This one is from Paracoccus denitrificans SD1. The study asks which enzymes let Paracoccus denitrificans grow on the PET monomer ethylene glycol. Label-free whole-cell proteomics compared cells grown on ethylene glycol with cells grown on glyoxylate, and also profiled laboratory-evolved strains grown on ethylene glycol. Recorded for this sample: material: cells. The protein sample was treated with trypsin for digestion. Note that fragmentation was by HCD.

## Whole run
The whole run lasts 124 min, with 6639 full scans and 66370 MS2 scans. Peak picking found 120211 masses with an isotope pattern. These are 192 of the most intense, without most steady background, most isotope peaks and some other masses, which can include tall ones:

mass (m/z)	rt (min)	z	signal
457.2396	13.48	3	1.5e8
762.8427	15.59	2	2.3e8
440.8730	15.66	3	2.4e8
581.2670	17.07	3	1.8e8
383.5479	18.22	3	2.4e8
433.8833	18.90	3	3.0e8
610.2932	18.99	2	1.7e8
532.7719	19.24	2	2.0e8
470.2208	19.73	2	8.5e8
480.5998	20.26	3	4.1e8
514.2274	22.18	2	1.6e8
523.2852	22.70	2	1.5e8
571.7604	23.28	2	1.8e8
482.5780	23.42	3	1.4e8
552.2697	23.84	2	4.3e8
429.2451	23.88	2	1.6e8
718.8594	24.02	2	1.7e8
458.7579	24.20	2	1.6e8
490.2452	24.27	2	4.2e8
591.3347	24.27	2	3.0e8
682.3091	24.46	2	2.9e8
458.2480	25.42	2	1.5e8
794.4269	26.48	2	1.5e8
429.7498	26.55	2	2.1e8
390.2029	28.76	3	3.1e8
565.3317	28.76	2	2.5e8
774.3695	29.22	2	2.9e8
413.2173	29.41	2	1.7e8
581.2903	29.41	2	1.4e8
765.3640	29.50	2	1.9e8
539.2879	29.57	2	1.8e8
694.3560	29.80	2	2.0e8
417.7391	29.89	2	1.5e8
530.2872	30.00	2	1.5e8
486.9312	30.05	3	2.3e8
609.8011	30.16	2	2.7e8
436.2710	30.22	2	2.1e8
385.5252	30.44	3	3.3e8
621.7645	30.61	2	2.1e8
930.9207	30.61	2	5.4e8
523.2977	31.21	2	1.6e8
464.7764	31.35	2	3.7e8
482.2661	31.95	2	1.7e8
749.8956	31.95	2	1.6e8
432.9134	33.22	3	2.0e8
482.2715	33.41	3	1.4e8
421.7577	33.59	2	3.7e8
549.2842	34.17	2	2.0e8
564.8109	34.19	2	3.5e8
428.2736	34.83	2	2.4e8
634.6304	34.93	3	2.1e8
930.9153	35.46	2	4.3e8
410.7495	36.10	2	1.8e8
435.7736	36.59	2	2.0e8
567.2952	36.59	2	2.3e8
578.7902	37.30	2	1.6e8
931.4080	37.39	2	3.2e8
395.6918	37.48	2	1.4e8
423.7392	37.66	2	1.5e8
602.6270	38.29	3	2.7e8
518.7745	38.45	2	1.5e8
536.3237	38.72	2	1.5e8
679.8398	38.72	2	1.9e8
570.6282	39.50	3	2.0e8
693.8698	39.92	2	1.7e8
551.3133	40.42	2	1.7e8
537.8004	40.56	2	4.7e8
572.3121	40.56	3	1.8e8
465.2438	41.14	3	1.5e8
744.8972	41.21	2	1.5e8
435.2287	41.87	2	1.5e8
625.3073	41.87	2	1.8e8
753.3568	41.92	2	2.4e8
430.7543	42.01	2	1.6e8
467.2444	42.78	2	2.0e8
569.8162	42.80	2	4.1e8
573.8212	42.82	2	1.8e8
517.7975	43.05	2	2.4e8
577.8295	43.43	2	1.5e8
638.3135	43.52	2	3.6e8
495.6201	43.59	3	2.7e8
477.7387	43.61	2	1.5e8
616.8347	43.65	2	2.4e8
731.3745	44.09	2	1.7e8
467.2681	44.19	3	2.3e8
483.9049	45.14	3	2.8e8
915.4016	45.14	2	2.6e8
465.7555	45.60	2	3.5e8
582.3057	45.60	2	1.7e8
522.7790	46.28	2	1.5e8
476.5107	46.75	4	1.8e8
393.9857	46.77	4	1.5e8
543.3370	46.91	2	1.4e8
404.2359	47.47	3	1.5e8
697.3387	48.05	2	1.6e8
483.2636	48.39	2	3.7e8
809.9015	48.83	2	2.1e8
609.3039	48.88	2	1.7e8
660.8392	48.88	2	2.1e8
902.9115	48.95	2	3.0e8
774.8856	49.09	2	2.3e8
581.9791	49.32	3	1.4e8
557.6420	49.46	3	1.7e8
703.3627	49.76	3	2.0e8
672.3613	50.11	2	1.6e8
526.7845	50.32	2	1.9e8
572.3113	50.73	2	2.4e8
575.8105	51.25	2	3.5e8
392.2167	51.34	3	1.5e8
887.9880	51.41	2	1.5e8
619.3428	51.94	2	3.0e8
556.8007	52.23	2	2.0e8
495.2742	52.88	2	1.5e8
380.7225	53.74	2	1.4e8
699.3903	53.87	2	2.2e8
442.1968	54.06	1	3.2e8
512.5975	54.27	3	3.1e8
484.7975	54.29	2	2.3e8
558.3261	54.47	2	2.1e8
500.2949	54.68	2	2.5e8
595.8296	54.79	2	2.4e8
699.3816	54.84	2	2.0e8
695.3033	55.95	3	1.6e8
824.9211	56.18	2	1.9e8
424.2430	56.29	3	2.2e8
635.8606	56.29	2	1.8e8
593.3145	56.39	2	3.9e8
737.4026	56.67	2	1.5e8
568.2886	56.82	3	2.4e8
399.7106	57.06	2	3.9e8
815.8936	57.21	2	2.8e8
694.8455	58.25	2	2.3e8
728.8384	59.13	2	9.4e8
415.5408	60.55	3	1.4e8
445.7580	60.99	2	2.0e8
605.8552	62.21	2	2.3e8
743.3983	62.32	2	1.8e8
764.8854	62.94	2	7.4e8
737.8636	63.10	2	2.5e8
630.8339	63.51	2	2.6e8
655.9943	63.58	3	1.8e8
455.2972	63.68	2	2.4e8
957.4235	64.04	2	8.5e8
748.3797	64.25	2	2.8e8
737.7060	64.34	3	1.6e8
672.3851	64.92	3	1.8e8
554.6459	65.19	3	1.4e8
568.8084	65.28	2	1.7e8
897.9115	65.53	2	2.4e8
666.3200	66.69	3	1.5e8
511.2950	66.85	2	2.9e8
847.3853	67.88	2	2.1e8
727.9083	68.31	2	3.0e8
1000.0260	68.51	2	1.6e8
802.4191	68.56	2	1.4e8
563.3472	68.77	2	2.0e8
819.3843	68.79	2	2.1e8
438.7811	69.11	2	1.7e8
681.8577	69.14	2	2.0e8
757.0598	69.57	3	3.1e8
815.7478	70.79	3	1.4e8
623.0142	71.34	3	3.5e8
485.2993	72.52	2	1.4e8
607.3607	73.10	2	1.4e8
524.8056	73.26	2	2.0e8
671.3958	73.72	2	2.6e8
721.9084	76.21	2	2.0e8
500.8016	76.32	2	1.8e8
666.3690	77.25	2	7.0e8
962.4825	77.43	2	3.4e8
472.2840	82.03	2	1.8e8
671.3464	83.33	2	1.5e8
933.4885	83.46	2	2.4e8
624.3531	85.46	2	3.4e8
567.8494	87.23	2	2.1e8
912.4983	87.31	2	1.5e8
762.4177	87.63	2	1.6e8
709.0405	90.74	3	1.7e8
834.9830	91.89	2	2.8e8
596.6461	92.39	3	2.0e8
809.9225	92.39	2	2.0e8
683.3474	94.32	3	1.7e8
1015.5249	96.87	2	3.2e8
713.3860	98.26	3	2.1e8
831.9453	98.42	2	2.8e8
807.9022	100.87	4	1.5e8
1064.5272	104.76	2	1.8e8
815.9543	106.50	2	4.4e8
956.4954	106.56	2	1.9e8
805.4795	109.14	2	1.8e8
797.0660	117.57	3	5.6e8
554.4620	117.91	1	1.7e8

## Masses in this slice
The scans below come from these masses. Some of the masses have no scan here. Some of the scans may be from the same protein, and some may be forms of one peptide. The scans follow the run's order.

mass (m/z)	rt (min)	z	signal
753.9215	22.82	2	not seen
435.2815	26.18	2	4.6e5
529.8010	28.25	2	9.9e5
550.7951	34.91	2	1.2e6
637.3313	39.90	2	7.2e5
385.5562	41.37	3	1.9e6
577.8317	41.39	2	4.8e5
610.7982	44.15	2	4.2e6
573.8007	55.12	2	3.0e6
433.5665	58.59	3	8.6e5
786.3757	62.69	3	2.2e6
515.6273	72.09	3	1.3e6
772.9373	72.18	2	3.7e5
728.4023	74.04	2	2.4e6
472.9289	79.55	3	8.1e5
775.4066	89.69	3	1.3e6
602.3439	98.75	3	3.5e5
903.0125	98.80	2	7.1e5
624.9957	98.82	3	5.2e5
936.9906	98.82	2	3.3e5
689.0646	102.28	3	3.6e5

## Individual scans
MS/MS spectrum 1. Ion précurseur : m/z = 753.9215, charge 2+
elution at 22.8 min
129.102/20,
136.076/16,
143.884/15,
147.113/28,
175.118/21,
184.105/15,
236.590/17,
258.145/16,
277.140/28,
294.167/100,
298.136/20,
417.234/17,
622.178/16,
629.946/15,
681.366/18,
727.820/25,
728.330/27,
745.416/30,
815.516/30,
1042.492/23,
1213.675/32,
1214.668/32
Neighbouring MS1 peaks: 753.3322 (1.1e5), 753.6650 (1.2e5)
Best candidate: HRPVVIITSNNEK, 0.90
Source protein: ATPase associated with various cellular activities, AAA_5 (Pden_0548, A1AZG6)
Marked peaks: 294.167 (b2); 1214.668 (b11-17); 1213.675 (y11); 745.416 (precursor-17^2+); 815.516 (b7); 147.113 (y1); 277.140 (b2-17); 129.102 (y1-18); 258.145 (y2-18)

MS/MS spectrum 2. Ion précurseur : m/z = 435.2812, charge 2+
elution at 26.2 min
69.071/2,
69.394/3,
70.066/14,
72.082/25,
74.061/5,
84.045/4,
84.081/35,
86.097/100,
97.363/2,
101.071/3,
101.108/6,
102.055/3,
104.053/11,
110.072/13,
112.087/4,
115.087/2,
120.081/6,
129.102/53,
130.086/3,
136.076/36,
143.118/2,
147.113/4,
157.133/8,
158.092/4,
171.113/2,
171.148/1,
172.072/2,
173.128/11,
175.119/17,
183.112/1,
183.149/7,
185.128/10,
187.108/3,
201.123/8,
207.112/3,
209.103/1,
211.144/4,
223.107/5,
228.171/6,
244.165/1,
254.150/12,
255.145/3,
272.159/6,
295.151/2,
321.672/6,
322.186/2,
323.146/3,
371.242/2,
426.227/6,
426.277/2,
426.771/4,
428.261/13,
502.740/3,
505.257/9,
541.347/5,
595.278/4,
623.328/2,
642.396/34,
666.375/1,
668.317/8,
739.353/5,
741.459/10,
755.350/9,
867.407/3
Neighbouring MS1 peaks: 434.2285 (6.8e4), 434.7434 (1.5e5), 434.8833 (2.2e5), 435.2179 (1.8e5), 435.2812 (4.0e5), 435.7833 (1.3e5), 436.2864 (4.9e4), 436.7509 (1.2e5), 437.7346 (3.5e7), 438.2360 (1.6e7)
Best candidate: KVTLGVPR, 0.99
Source protein: UvrABC system protein C (uvrC, A1B4F9)
Marked peaks: 86.097 (imm. L/I); 84.081 (imm. K-17); 642.396 (y6); 72.082 (imm. V); 175.119 (y1); 70.066 (imm. P); 428.261 (y4); 254.150 (GVP internal); 173.128 (VT-28 internal); 741.459 (y7); 201.123 (VT internal); 101.108 (a1); 272.159 (TLG internal); 228.171 (b2); 541.347 (y5); 74.061 (imm. T); 158.092 (y1-17); 426.771 (precursor-17^2+); 211.144 (b2-17); 112.087 (imm. R-17); 255.145 (y2-17); 143.118 (LG-28 internal); 426.277 (precursor-18^2+); 171.113 (LG internal); 371.242 (y3); 183.112 (VT-18 internal)

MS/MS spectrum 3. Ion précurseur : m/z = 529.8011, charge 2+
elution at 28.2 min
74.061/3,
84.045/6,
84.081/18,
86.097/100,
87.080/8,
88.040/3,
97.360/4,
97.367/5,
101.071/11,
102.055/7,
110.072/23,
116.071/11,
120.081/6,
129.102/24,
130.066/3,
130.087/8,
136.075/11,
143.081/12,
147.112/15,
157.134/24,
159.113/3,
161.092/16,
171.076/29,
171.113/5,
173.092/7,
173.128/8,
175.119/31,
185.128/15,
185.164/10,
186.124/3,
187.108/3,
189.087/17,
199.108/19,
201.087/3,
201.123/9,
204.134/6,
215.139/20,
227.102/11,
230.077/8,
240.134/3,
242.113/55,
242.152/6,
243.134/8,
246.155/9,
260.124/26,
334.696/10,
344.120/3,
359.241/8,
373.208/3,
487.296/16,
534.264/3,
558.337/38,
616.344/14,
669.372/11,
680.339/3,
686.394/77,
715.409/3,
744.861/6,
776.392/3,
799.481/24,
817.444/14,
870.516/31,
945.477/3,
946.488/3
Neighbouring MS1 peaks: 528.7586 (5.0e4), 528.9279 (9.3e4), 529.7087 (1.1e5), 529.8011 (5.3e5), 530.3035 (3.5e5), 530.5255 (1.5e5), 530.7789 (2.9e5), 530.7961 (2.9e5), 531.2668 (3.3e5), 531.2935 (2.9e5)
Best candidate: STAIQAQLAR, 0.99
Source protein: UvrABC system protein C (uvrC, A1B4F9)
Marked peaks: 86.097 (imm. L/I); 686.394 (y6); 242.113 (b3-18); 558.337 (y5); 175.119 (y1); 870.516 (y8); 171.076 (b2-18); 260.124 (b3); 157.134 (AI-28 internal); 799.481 (y7); 189.087 (b2); 161.092 (a2); 487.296 (y4); 185.128 (AI internal); 101.071 (imm. Q); 669.372 (y6-17); 246.155 (y2); 359.241 (y3); 173.092 (TA internal); 84.045 (imm. Q-17); 242.152 (IQ internal); 74.061 (imm. T); 373.208 (b4)

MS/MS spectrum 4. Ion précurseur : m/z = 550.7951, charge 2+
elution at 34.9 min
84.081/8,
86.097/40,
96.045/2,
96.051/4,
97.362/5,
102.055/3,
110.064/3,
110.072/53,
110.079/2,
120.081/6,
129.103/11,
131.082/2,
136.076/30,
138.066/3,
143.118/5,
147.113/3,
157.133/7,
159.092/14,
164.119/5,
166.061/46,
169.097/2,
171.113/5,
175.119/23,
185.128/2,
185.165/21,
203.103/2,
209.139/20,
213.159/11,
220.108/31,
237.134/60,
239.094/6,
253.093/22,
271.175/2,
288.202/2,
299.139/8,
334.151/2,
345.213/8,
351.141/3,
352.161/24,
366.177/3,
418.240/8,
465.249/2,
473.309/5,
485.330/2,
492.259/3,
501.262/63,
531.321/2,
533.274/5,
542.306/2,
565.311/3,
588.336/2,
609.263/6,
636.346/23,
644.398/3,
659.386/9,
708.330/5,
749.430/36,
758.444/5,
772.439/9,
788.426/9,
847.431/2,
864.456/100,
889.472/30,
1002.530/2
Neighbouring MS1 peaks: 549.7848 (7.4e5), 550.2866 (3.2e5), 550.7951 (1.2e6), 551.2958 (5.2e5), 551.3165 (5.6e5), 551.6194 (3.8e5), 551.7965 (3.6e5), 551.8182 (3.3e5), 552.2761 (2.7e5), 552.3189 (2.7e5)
Best candidate: VHDIANYIR, 0.99
Source protein: ATPase associated with various cellular activities, AAA_5 (Pden_0548, A1AZG6)
Marked peaks: 864.456 (y7); 501.262 (y8^2+); 237.134 (b2); 110.072 (imm. H); 86.097 (imm. L/I); 749.430 (y6); 136.076 (imm. Y); 352.161 (b3); 636.346 (y5); 175.119 (y1); 253.093 (HD internal); 209.139 (a2); 157.133 (IA-28 internal); 366.177 (HDI internal); 492.259 (y8-18^2+); 565.311 (y4); 465.249 (b4); 185.128 (IA internal); 847.431 (y7-17); 334.151 (b3-18); 271.175 (y2-17); 288.202 (y2)
Likely co-fragmented peptide: VLTEQLGVSR (2+, m/z 551.32): 213.159 (b2); 418.240 (y4); 531.321 (y5); 659.386 (y6); 788.426 (y7); 889.472 (y8)

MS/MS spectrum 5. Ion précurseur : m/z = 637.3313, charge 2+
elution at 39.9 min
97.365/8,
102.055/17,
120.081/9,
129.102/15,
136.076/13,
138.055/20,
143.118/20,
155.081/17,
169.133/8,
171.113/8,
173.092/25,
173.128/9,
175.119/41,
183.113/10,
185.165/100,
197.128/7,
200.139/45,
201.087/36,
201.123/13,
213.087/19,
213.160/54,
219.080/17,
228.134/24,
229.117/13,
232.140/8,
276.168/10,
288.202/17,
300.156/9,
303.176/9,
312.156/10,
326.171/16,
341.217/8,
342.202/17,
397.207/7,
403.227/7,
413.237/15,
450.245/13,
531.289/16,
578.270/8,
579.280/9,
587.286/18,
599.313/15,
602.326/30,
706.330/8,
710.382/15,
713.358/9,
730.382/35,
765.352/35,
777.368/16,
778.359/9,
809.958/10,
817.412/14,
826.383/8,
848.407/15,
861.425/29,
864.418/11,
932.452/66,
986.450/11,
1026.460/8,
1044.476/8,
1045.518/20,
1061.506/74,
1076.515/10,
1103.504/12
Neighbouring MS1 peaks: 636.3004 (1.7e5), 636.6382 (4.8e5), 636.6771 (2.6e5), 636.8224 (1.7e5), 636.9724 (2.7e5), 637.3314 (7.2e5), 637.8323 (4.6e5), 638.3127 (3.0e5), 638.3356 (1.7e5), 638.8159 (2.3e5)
Best candidate: LVEAMQAQLDR, 0.99
Source protein: Adenosylmethionine-8-amino-7-oxononanoate aminotransferase (bioA, A1B659)
Marked peaks: 185.165 (a2); 1061.506 (y9); 932.452 (y8); 213.160 (b2); 175.119 (y1); 201.087 (EA internal); 730.382 (y6); 602.326 (y5); 861.425 (y7); 173.092 (EA-28 internal); 342.202 (b3); 102.055 (imm. E); 531.289 (y4); 413.237 (b4); 229.117 (VE internal); 201.123 (VE-28 internal); 300.156 (VEA internal); 713.358 (y6-17); 1044.476 (y9-17); 403.227 (y3)

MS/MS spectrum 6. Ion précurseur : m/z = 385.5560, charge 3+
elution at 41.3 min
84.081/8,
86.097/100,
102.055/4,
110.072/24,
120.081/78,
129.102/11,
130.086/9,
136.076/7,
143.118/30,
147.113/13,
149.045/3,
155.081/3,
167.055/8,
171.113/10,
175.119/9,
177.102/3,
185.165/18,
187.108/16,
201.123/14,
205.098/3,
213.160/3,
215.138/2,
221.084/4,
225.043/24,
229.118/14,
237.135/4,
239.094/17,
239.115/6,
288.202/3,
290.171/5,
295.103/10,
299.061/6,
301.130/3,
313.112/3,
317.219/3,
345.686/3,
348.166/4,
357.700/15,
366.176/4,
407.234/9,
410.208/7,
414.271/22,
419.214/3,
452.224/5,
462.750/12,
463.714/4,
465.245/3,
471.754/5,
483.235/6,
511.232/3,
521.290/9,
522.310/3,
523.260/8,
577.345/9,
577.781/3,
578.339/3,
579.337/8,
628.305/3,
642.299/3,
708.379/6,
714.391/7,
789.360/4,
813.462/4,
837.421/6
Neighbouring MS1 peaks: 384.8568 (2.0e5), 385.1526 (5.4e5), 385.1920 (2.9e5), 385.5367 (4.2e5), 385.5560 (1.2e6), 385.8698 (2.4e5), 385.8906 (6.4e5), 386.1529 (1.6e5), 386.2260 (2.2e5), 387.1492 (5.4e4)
Best candidate: IVEVHYPGLK, 0.99
Source protein: ATPase associated with various cellular activities, AAA_5 (Pden_0548, A1AZG6)
Marked peaks: 86.097 (imm. L/I); 143.118 (GL-28 internal); 110.072 (imm. H); 414.271 (y4); 185.165 (a2); 357.700 (y6^2+); 201.123 (VE-28 internal); 229.118 (VE internal); 147.113 (y1); 462.750 (y8-18^2+); 129.102 (y1-18); 171.113 (GL internal); 407.234 (y7^2+); 130.086 (y1-17); 521.290 (y9^2+); 84.081 (imm. K-17); 714.391 (y6); 136.076 (imm. Y); 471.754 (y8^2+); 348.166 (EVH-18 internal); 102.055 (imm. E); 366.176 (EVH internal); 813.462 (y7); 237.135 (VH internal); 465.245 (VEVH internal); 301.130 (HY internal); 213.160 (b2); 317.219 (y3); 155.081 (PG internal)

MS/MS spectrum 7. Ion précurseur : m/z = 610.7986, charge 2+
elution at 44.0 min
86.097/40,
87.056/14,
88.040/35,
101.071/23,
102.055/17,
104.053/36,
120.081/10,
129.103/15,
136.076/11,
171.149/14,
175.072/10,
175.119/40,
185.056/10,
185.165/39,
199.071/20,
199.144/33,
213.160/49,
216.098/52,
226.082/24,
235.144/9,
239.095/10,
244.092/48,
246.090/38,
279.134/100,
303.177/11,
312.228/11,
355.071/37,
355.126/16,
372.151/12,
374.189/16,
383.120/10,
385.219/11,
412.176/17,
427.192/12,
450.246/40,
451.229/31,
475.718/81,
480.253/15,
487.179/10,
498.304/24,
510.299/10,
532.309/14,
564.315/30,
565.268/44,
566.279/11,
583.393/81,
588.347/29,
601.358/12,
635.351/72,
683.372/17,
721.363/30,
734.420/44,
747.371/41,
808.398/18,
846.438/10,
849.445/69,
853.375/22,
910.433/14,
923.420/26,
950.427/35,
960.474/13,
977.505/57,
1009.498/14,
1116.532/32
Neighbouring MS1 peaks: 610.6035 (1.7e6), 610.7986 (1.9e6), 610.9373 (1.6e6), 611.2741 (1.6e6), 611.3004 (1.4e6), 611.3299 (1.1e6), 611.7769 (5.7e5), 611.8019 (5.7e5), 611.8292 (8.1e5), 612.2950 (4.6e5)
Best candidate: NEQDVALFER, 0.99
Source protein: ATPase associated with various cellular activities, AAA_5 (Pden_0548, A1AZG6)
Marked peaks: 635.351 (y5); 849.445 (y7); 977.505 (y8); 216.098 (a2); 244.092 (b2); 734.420 (y6); 175.119 (y1); 86.097 (imm. L/I); 88.040 (imm. D); 451.229 (y3); 564.315 (y4); 226.082 (b2-18); 101.071 (imm. Q); 102.055 (imm. E); 355.126 (b3-17); 480.253 (y8-18^2+); 87.056 (a1); 960.474 (y8-17); 372.151 (b3); 487.179 (b4); 120.081 (imm. F)
Likely co-fragmented peptide: MNIDASSSTDSGVDFGAR (3+, m/z 610.60): 246.090 (b2); 303.177 (y3); 450.246 (y4); 721.363 (y7); 808.398 (y8); 923.420 (y9)

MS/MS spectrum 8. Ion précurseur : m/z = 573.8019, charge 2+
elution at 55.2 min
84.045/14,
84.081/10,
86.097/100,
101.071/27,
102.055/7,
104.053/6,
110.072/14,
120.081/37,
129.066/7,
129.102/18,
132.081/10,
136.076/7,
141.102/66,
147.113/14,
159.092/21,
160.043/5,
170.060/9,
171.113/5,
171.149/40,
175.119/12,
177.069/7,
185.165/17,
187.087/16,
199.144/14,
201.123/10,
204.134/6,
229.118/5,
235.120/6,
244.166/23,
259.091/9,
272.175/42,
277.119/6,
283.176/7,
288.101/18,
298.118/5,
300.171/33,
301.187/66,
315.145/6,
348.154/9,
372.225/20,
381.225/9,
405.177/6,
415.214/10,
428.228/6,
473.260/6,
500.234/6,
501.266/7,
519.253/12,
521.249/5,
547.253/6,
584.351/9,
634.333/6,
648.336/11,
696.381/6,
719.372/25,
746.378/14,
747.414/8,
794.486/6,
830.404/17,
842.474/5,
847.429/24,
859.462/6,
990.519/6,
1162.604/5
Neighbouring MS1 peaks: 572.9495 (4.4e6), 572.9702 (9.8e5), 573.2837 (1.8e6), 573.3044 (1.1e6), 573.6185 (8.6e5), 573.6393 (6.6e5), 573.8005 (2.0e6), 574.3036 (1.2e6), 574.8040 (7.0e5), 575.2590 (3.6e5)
Best candidate: LWQAFEAPGK, 0.99
Source protein: ATPase associated with various cellular activities, AAA_5 (Pden_0548, A1AZG6)
Marked peaks: 86.097 (imm. L/I); 301.187 (y3); 272.175 (a2); 120.081 (imm. F); 300.171 (b2); 101.071 (imm. Q); 719.372 (y7); 847.429 (y8); 159.092 (imm. W); 372.225 (y4); 129.102 (y1-18); 830.404 (y8-17); 84.045 (imm. E-18); 147.113 (y1); 648.336 (y6); 415.214 (y8-18^2+); 84.081 (imm. K-17); 348.154 (AFE internal); 283.176 (y3-18); 102.055 (imm. E); 501.266 (y5); 315.145 (WQ internal); 204.134 (y2); 277.119 (FE internal); 428.228 (b3)

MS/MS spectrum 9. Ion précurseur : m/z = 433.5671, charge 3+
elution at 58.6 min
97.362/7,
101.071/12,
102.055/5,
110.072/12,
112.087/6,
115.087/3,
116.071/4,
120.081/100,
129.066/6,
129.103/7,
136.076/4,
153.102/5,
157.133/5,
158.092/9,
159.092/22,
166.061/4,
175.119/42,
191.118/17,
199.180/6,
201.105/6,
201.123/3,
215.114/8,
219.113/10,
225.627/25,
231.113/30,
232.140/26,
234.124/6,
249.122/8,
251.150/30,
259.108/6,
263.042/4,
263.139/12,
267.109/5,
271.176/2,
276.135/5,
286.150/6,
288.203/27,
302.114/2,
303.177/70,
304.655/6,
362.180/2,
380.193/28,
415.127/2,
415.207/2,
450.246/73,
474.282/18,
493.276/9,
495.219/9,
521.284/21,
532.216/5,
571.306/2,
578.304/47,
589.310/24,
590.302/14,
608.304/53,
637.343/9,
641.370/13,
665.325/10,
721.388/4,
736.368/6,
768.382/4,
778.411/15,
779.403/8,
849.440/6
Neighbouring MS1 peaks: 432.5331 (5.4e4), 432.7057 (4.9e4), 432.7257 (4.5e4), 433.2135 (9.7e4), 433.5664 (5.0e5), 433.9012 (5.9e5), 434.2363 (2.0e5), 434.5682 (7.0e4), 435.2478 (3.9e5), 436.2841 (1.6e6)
Best candidate: LHEIDIGAFAGR, 0.99
Source protein: Phosphoglycerate mutase (Pden_1751, A1B2V4)
Marked peaks: 120.081 (imm. F); 450.246 (y4); 303.177 (y3); 608.304 (b5); 578.304 (y6); 175.119 (y1); 251.150 (b2); 380.193 (b3); 232.140 (y2); 225.627 (y4^2+); 521.284 (y5); 191.118 (AF-28 internal); 778.411 (b7); 110.072 (imm. H); 101.071 (GA-28 internal); 219.113 (AF internal); 495.219 (HEID internal); 493.276 (b4); 158.092 (y1-17); 215.114 (y2-17); 849.440 (b8); 129.066 (GA internal); 304.655 (b5^2+); 112.087 (imm. R-17); 286.150 (y3-17); 267.109 (HE internal); 102.055 (imm. E); 276.135 (GAF internal); 721.388 (b6); 362.180 (b3-18)

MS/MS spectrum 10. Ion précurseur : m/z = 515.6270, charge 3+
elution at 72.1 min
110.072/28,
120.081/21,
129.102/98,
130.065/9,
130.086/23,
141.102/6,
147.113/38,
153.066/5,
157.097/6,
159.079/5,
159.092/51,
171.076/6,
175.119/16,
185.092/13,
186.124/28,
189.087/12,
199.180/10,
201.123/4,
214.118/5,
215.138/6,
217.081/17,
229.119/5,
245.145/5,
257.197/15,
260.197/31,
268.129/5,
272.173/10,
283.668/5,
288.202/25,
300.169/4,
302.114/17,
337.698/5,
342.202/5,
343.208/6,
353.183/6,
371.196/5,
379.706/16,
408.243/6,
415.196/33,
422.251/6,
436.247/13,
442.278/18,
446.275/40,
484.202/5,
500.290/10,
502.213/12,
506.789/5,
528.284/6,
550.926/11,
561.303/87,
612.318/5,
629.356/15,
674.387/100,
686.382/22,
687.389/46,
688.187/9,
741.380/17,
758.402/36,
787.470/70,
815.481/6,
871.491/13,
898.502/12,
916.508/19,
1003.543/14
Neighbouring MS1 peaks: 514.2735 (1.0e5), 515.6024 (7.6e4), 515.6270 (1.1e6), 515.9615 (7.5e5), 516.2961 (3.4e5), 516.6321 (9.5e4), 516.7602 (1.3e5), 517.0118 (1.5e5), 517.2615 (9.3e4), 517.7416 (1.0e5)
Best candidate: KKPSTSELLDWLK, 0.99
Source protein: ATPase associated with various cellular activities, AAA_5 (Pden_0548, A1AZG6)
Marked peaks: 674.387 (y5); 129.102 (b2^2+); 561.303 (y4); 787.470 (y6); 159.092 (imm. W); 446.275 (y3); 147.113 (y1); 758.402 (b7); 415.196 (LDW internal); 260.197 (y2); 130.086 (y1-17); 916.508 (y7); 302.114 (DW internal); 217.081 (SE internal); 741.380 (b7-17); 379.706 (b7^2+); 257.197 (b2); 629.356 (b6); 1003.543 (y8); 185.092 (PS internal); 871.491 (b8); 436.247 (b8^2+); 189.087 (ST internal); 502.213 (PSTSE internal); 898.502 (y7-18); 171.076 (ST-18 internal); 528.284 (LLDW internal); 157.097 (PS-28 internal); 371.196 (b7-17^2+); 337.698 (y5^2+); 342.202 (LLD internal); 229.119 (LD internal); 201.123 (LD-28 internal); 300.169 (WL internal)

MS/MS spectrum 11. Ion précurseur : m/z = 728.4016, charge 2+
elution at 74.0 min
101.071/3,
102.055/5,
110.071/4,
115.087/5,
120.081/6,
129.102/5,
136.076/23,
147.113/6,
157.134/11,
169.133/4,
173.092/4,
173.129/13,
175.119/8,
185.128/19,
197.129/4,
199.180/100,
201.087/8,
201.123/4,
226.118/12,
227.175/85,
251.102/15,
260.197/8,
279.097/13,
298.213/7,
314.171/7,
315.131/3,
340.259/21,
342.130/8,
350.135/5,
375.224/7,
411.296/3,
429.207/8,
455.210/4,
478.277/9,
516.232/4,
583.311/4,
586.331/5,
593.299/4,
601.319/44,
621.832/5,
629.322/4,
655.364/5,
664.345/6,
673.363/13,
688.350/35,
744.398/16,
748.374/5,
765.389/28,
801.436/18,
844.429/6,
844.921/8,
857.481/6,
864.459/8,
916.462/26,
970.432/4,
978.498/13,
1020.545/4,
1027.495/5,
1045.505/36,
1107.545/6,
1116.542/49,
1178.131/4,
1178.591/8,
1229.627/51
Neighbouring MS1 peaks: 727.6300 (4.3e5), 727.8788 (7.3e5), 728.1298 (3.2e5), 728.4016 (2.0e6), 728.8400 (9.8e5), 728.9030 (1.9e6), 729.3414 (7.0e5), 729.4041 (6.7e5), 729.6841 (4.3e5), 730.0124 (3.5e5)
Best candidate: LILAEDLSPEDLK, 0.99
Source protein: ATPase associated with various cellular activities, AAA_5 (Pden_0548, A1AZG6)
Marked peaks: 199.180 (a2); 227.175 (b2); 1229.627 (y11); 1116.542 (y10); 601.319 (y5); 1045.505 (y9); 688.350 (y6); 916.462 (y8); 340.259 (b3); 185.128 (LA internal); 801.436 (y7); 173.129 (LS-28 internal); 157.134 (LA-28 internal); 342.130 (PED internal); 260.197 (y2); 1178.591 (b11-18); 201.087 (AE internal); 314.171 (LAE internal); 298.213 (ILA internal); 375.224 (y3); 147.113 (y1); 129.102 (y1-18); 655.364 (b6); 1027.495 (y9-18); 102.055 (imm. E); 201.123 (LS internal); 583.311 (y5-18); 455.210 (PEDL internal); 173.092 (AE-28 internal); 411.296 (b4)
Likely co-fragmented peptide: DYAENVTADFGVR (2+, m/z 728.84): 175.119 (y1); 279.097 (b2); 350.135 (b3); 478.277 (y4); 664.345 (y6); 765.389 (y7); 864.459 (y8); 978.498 (y9); 1107.545 (y10)

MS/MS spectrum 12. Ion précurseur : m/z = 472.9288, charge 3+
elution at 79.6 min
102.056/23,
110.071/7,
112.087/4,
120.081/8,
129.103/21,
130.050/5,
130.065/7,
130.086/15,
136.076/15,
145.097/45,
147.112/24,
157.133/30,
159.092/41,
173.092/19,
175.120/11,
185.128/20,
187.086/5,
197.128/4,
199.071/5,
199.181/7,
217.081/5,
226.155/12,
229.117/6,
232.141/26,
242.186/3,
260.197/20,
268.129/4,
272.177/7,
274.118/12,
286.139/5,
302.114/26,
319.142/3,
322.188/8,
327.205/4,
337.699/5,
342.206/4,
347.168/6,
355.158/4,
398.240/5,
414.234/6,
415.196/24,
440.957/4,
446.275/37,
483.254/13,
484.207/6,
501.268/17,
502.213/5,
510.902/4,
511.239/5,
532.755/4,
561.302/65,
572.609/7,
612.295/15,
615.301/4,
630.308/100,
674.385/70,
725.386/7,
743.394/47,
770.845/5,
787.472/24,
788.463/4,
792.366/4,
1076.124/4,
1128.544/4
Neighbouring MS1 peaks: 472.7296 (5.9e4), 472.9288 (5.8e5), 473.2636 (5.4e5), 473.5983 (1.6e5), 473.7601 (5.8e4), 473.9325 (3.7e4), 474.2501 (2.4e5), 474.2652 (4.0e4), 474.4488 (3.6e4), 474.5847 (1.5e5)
Compared with scan 10, the neutral mass is about 128.09 Da lighter. Recurring here: that scan's y1, y2, y3, y4, y5, y5^2+ and y6. Moved by the same mass: scan 10's b6 to 501.268 (b5 here), b7 to 630.308 (b6 here), b8 to 743.394 (b7 here).
Best candidate: KPSTSELLDWLK, 0.99
Source protein: ATPase associated with various cellular activities, AAA_5 (Pden_0548, A1AZG6)
Marked peaks: 630.308 (b6); 674.385 (y5); 561.302 (y4); 743.394 (b7); 159.092 (imm. W); 446.275 (y3); 302.114 (DW internal); 415.196 (LDW internal); 787.472 (y6); 147.112 (y1); 102.056 (imm. E); 129.103 (y1-18); 260.197 (y2); 501.268 (b5); 130.086 (y1-17); 612.295 (b6-18); 483.254 (b5-18); 226.155 (b2); 274.118 (DW-28 internal); 725.386 (b7-18); 414.234 (b4); 229.117 (LD internal); 502.213 (PSTSE internal); 199.071 (SE-18 internal); 337.699 (y5^2+); 217.081 (SE internal); 286.139 (PST internal); 615.301 (PSTSEL internal); 268.129 (PST-18 internal); 242.186 (y2-18)

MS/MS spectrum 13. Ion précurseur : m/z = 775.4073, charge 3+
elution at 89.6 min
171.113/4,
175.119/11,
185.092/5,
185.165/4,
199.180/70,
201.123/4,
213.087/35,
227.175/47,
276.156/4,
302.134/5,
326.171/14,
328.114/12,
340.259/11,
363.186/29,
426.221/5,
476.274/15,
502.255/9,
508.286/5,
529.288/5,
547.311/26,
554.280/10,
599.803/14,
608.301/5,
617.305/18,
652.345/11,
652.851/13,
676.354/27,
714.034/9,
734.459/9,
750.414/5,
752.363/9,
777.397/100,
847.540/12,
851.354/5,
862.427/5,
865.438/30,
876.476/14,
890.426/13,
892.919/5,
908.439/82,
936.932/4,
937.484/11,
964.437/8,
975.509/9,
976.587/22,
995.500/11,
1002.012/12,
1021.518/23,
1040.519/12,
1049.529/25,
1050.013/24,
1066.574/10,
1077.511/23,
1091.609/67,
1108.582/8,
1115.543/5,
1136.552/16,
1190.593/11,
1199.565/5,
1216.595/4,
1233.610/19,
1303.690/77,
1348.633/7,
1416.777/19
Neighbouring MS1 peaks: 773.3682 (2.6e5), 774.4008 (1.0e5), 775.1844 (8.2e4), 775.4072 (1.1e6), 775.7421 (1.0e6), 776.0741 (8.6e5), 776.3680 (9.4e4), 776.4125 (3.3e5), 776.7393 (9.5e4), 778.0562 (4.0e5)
Best candidate: LILLSHGIEDPDLMTEALSEK, 0.99
Source protein: UvrABC system protein C (uvrC, A1B4F9)
Marked peaks: 777.397 (y7); 908.439 (y8); 1303.690 (b12); 199.180 (a2); 1091.609 (b10); 227.175 (b2); 213.087 (DP internal); 363.186 (y3); 676.354 (y6); 547.311 (y5); 1049.529 (y19^2+); 1021.518 (y9); 976.587 (b9); 1233.610 (y11); 1416.777 (b13); 617.305 (y11^2+); 1136.552 (y10); 476.274 (y4); 326.171 (PDL internal); 652.851 (b12^2+ isotope); 890.426 (y8-18); 1040.519 (y19-18^2+); 328.114 (DPD internal); 847.540 (b8); 340.259 (b3); 652.345 (b12^2+); 734.459 (b7); 502.255 (y9-18^2+); 1348.633 (y12); 302.134 (TEA internal); 608.301 (y11-18^2+); 185.092 (DP-28 internal); 892.919 (y16^2+); 201.123 (LS internal); 1216.595 (y11-17); 276.156 (y2); 171.113 (GI internal)

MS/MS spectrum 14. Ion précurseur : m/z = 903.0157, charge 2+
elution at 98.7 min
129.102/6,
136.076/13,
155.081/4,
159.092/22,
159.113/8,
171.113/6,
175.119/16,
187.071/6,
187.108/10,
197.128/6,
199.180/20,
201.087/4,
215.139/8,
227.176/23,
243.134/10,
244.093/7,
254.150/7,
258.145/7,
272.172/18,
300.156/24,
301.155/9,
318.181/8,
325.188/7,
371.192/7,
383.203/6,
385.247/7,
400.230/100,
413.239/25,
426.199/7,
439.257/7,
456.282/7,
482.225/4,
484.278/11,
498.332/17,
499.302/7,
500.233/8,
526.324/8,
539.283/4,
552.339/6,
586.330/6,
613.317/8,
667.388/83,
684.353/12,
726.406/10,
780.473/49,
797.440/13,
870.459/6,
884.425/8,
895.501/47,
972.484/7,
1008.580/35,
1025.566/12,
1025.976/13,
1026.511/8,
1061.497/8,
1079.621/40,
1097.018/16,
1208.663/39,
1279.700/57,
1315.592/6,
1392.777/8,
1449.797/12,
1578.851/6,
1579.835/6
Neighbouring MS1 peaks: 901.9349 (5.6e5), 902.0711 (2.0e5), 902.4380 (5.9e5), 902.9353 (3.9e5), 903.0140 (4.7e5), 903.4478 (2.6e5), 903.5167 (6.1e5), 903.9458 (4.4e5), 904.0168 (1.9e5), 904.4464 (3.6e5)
Best candidate: LLEGLAEALDLPAVPQR, 0.99
Source protein: UvrABC system protein C (uvrC, A1B4F9)
Marked peaks: 400.230 (y3); 667.388 (y6); 1279.700 (y12); 780.473 (y7); 895.501 (y8); 1079.621 (y10); 1208.663 (y11); 1008.580 (y9); 413.239 (b4); 300.156 (LEG internal); 227.176 (b2); 199.180 (a2); 498.332 (a5); 175.119 (y1); 797.440 (b8); 1449.797 (y14); 726.406 (b7); 243.134 (LE internal); 526.324 (b5); 215.139 (LE-28 internal); 1392.777 (y13); 325.188 (VPQ internal); 371.192 (EGLA internal); 499.302 (y4); 439.257 (LDLP internal); 385.247 (a4); 1578.851 (y15); 197.128 (VP internal); 187.071 (EG internal); 383.203 (y3-17); 171.113 (GL internal); 201.087 (AE internal)

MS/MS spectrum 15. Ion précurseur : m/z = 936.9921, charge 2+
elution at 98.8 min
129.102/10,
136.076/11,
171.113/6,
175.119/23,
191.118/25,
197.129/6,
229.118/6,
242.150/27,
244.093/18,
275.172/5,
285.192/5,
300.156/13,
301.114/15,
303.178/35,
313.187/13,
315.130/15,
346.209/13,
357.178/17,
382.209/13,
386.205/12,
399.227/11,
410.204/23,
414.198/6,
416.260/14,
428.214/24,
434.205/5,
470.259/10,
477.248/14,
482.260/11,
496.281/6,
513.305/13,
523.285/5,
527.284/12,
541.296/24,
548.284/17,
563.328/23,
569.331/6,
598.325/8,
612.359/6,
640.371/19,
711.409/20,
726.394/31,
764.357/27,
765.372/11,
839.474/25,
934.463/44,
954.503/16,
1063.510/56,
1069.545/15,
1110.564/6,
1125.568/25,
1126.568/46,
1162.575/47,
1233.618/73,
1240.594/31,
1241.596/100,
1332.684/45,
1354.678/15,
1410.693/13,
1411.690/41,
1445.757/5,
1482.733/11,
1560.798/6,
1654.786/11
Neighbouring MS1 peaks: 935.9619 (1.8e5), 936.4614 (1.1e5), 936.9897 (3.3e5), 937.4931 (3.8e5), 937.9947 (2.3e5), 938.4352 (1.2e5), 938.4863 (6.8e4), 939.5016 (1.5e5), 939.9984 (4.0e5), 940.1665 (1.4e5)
Best candidate: AGLADLVAVEGISEAMAQK, 0.99
Source protein: UvrABC system protein C (uvrC, A1B4F9)
Marked peaks: 1233.618 (y12); 1063.510 (y10); 1162.575 (y11); 1332.684 (y13); 934.463 (y9); 764.357 (y7); 242.150 (b3); 428.214 (b5); 541.296 (b6); 410.204 (b5-18); 711.409 (b8); 640.371 (b7); 548.284 (y5); 357.178 (GLAD internal); 477.248 (y4); 300.156 (LAD internal); 313.187 (b4); 346.209 (y3); 513.305 (a6); 129.102 (y1-18); 171.113 (GL internal); 229.118 (DL internal); 1560.798 (y15); 523.285 (b6-18); 1445.757 (y14); 285.192 (a4); 275.172 (y2)

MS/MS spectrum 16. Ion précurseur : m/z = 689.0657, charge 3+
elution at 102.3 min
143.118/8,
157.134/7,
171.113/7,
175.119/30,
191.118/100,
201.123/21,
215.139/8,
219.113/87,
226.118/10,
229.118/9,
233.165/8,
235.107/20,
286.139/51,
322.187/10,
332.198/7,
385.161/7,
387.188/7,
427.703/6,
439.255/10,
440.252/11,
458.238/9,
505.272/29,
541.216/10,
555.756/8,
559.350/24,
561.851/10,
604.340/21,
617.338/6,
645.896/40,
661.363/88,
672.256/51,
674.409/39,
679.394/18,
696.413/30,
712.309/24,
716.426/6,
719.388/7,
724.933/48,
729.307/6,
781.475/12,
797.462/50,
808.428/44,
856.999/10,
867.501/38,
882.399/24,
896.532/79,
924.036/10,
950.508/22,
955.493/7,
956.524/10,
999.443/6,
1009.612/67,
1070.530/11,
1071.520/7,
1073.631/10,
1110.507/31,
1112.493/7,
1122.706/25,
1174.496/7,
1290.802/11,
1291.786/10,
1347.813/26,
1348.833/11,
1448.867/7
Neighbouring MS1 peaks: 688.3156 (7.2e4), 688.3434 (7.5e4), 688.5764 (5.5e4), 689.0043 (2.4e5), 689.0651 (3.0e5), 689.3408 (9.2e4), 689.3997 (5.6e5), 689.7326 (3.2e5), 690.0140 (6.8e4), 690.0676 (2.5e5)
Best candidate: AFLGDLTGPALIVTHGITLR, 0.99
Source protein: Phosphoglycerate mutase (Pden_1751, A1B2V4)
Marked peaks: 191.118 (a2); 219.113 (b2); 896.532 (y8); 1009.612 (y9); 286.139 (LGD internal); 797.462 (y7); 724.933 (y14^2+); 645.896 (y12^2+); 674.409 (y13^2+); 867.501 (y17^2+); 696.413 (y6); 175.119 (y1); 1347.813 (y13); 1122.706 (y10); 559.350 (y5); 201.123 (VT internal); 679.394 (y6-17); 781.475 (y15^2+); 1290.802 (y12); 440.252 (y8-17^2+); 561.851 (y10^2+); 226.118 (GPA internal); 924.036 (y18^2+); 229.118 (DL internal); 143.118 (LG-28 internal); 215.139 (LT internal); 1448.867 (y14); 332.198 (b3); 171.113 (LG internal); 387.188 (GDLT internal); 716.426 (y14-17^2+); 617.338 (b6)

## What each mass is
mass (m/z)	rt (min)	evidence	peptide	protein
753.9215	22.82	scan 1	HRPVVIITSNNEK	ATPase associated with various cellular activities, AAA_5 (A1AZG6)
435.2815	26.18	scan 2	KVTLGVPR	uvrC
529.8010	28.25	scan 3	STAIQAQLAR	uvrC
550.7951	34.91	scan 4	VHDIANYIR	ATPase associated with various cellular activities, AAA_5 (A1AZG6)
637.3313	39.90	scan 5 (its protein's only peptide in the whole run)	LVEAMQAQLDR	bioA (rests on one peptide)
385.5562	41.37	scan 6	IVEVHYPGLK	ATPase associated with various cellular activities, AAA_5 (A1AZG6)
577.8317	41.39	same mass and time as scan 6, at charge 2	IVEVHYPGLK	ATPase associated with various cellular activities, AAA_5 (A1AZG6)
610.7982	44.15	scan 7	NEQDVALFER	ATPase associated with various cellular activities, AAA_5 (A1AZG6)
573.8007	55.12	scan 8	LWQAFEAPGK	ATPase associated with various cellular activities, AAA_5 (A1AZG6)
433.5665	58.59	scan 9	LHEIDIGAFAGR	Phosphoglycerate mutase (A1B2V4)
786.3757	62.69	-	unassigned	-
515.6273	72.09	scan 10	KKPSTSELLDWLK	ATPase associated with various cellular activities, AAA_5 (A1AZG6)
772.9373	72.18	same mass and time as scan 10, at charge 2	KKPSTSELLDWLK	ATPase associated with various cellular activities, AAA_5 (A1AZG6)
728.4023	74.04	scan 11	LILAEDLSPEDLK	ATPase associated with various cellular activities, AAA_5 (A1AZG6)
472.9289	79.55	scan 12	KPSTSELLDWLK	ATPase associated with various cellular activities, AAA_5 (A1AZG6)
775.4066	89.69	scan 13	LILLSHGIEDPDLMTEALSEK	uvrC
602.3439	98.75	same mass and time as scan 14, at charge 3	LLEGLAEALDLPAVPQR	uvrC
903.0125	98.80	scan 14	LLEGLAEALDLPAVPQR	uvrC
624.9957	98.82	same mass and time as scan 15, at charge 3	AGLADLVAVEGISEAMAQK	uvrC
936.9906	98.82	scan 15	AGLADLVAVEGISEAMAQK	uvrC
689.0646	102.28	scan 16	AFLGDLTGPALIVTHGITLR	Phosphoglycerate mutase (A1B2V4)

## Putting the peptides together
- Scans 1, 4, 6, 7, 8, 10, 11 and 12: 8 peptides of ATPase associated with various cellular activities, AAA_5 (Pden_0548, A1AZG6). These scans cover residues 88-96, 100-109, 150-162, 188-197, 219-244 and 261-270 of its 279 residues.
- Scans 2, 3, 13, 14 and 15: 5 peptides of UvrABC system protein C (uvrC, A1B4F9). These scans cover residues 214-223, 324-344, 348-355, 387-403 and 597-615 of its 623 residues.
- Scans 9 and 16: 2 peptides of Phosphoglycerate mutase (Pden_1751, A1B2V4). These scans cover residues 84-95 and 134-153 of its 189 residues.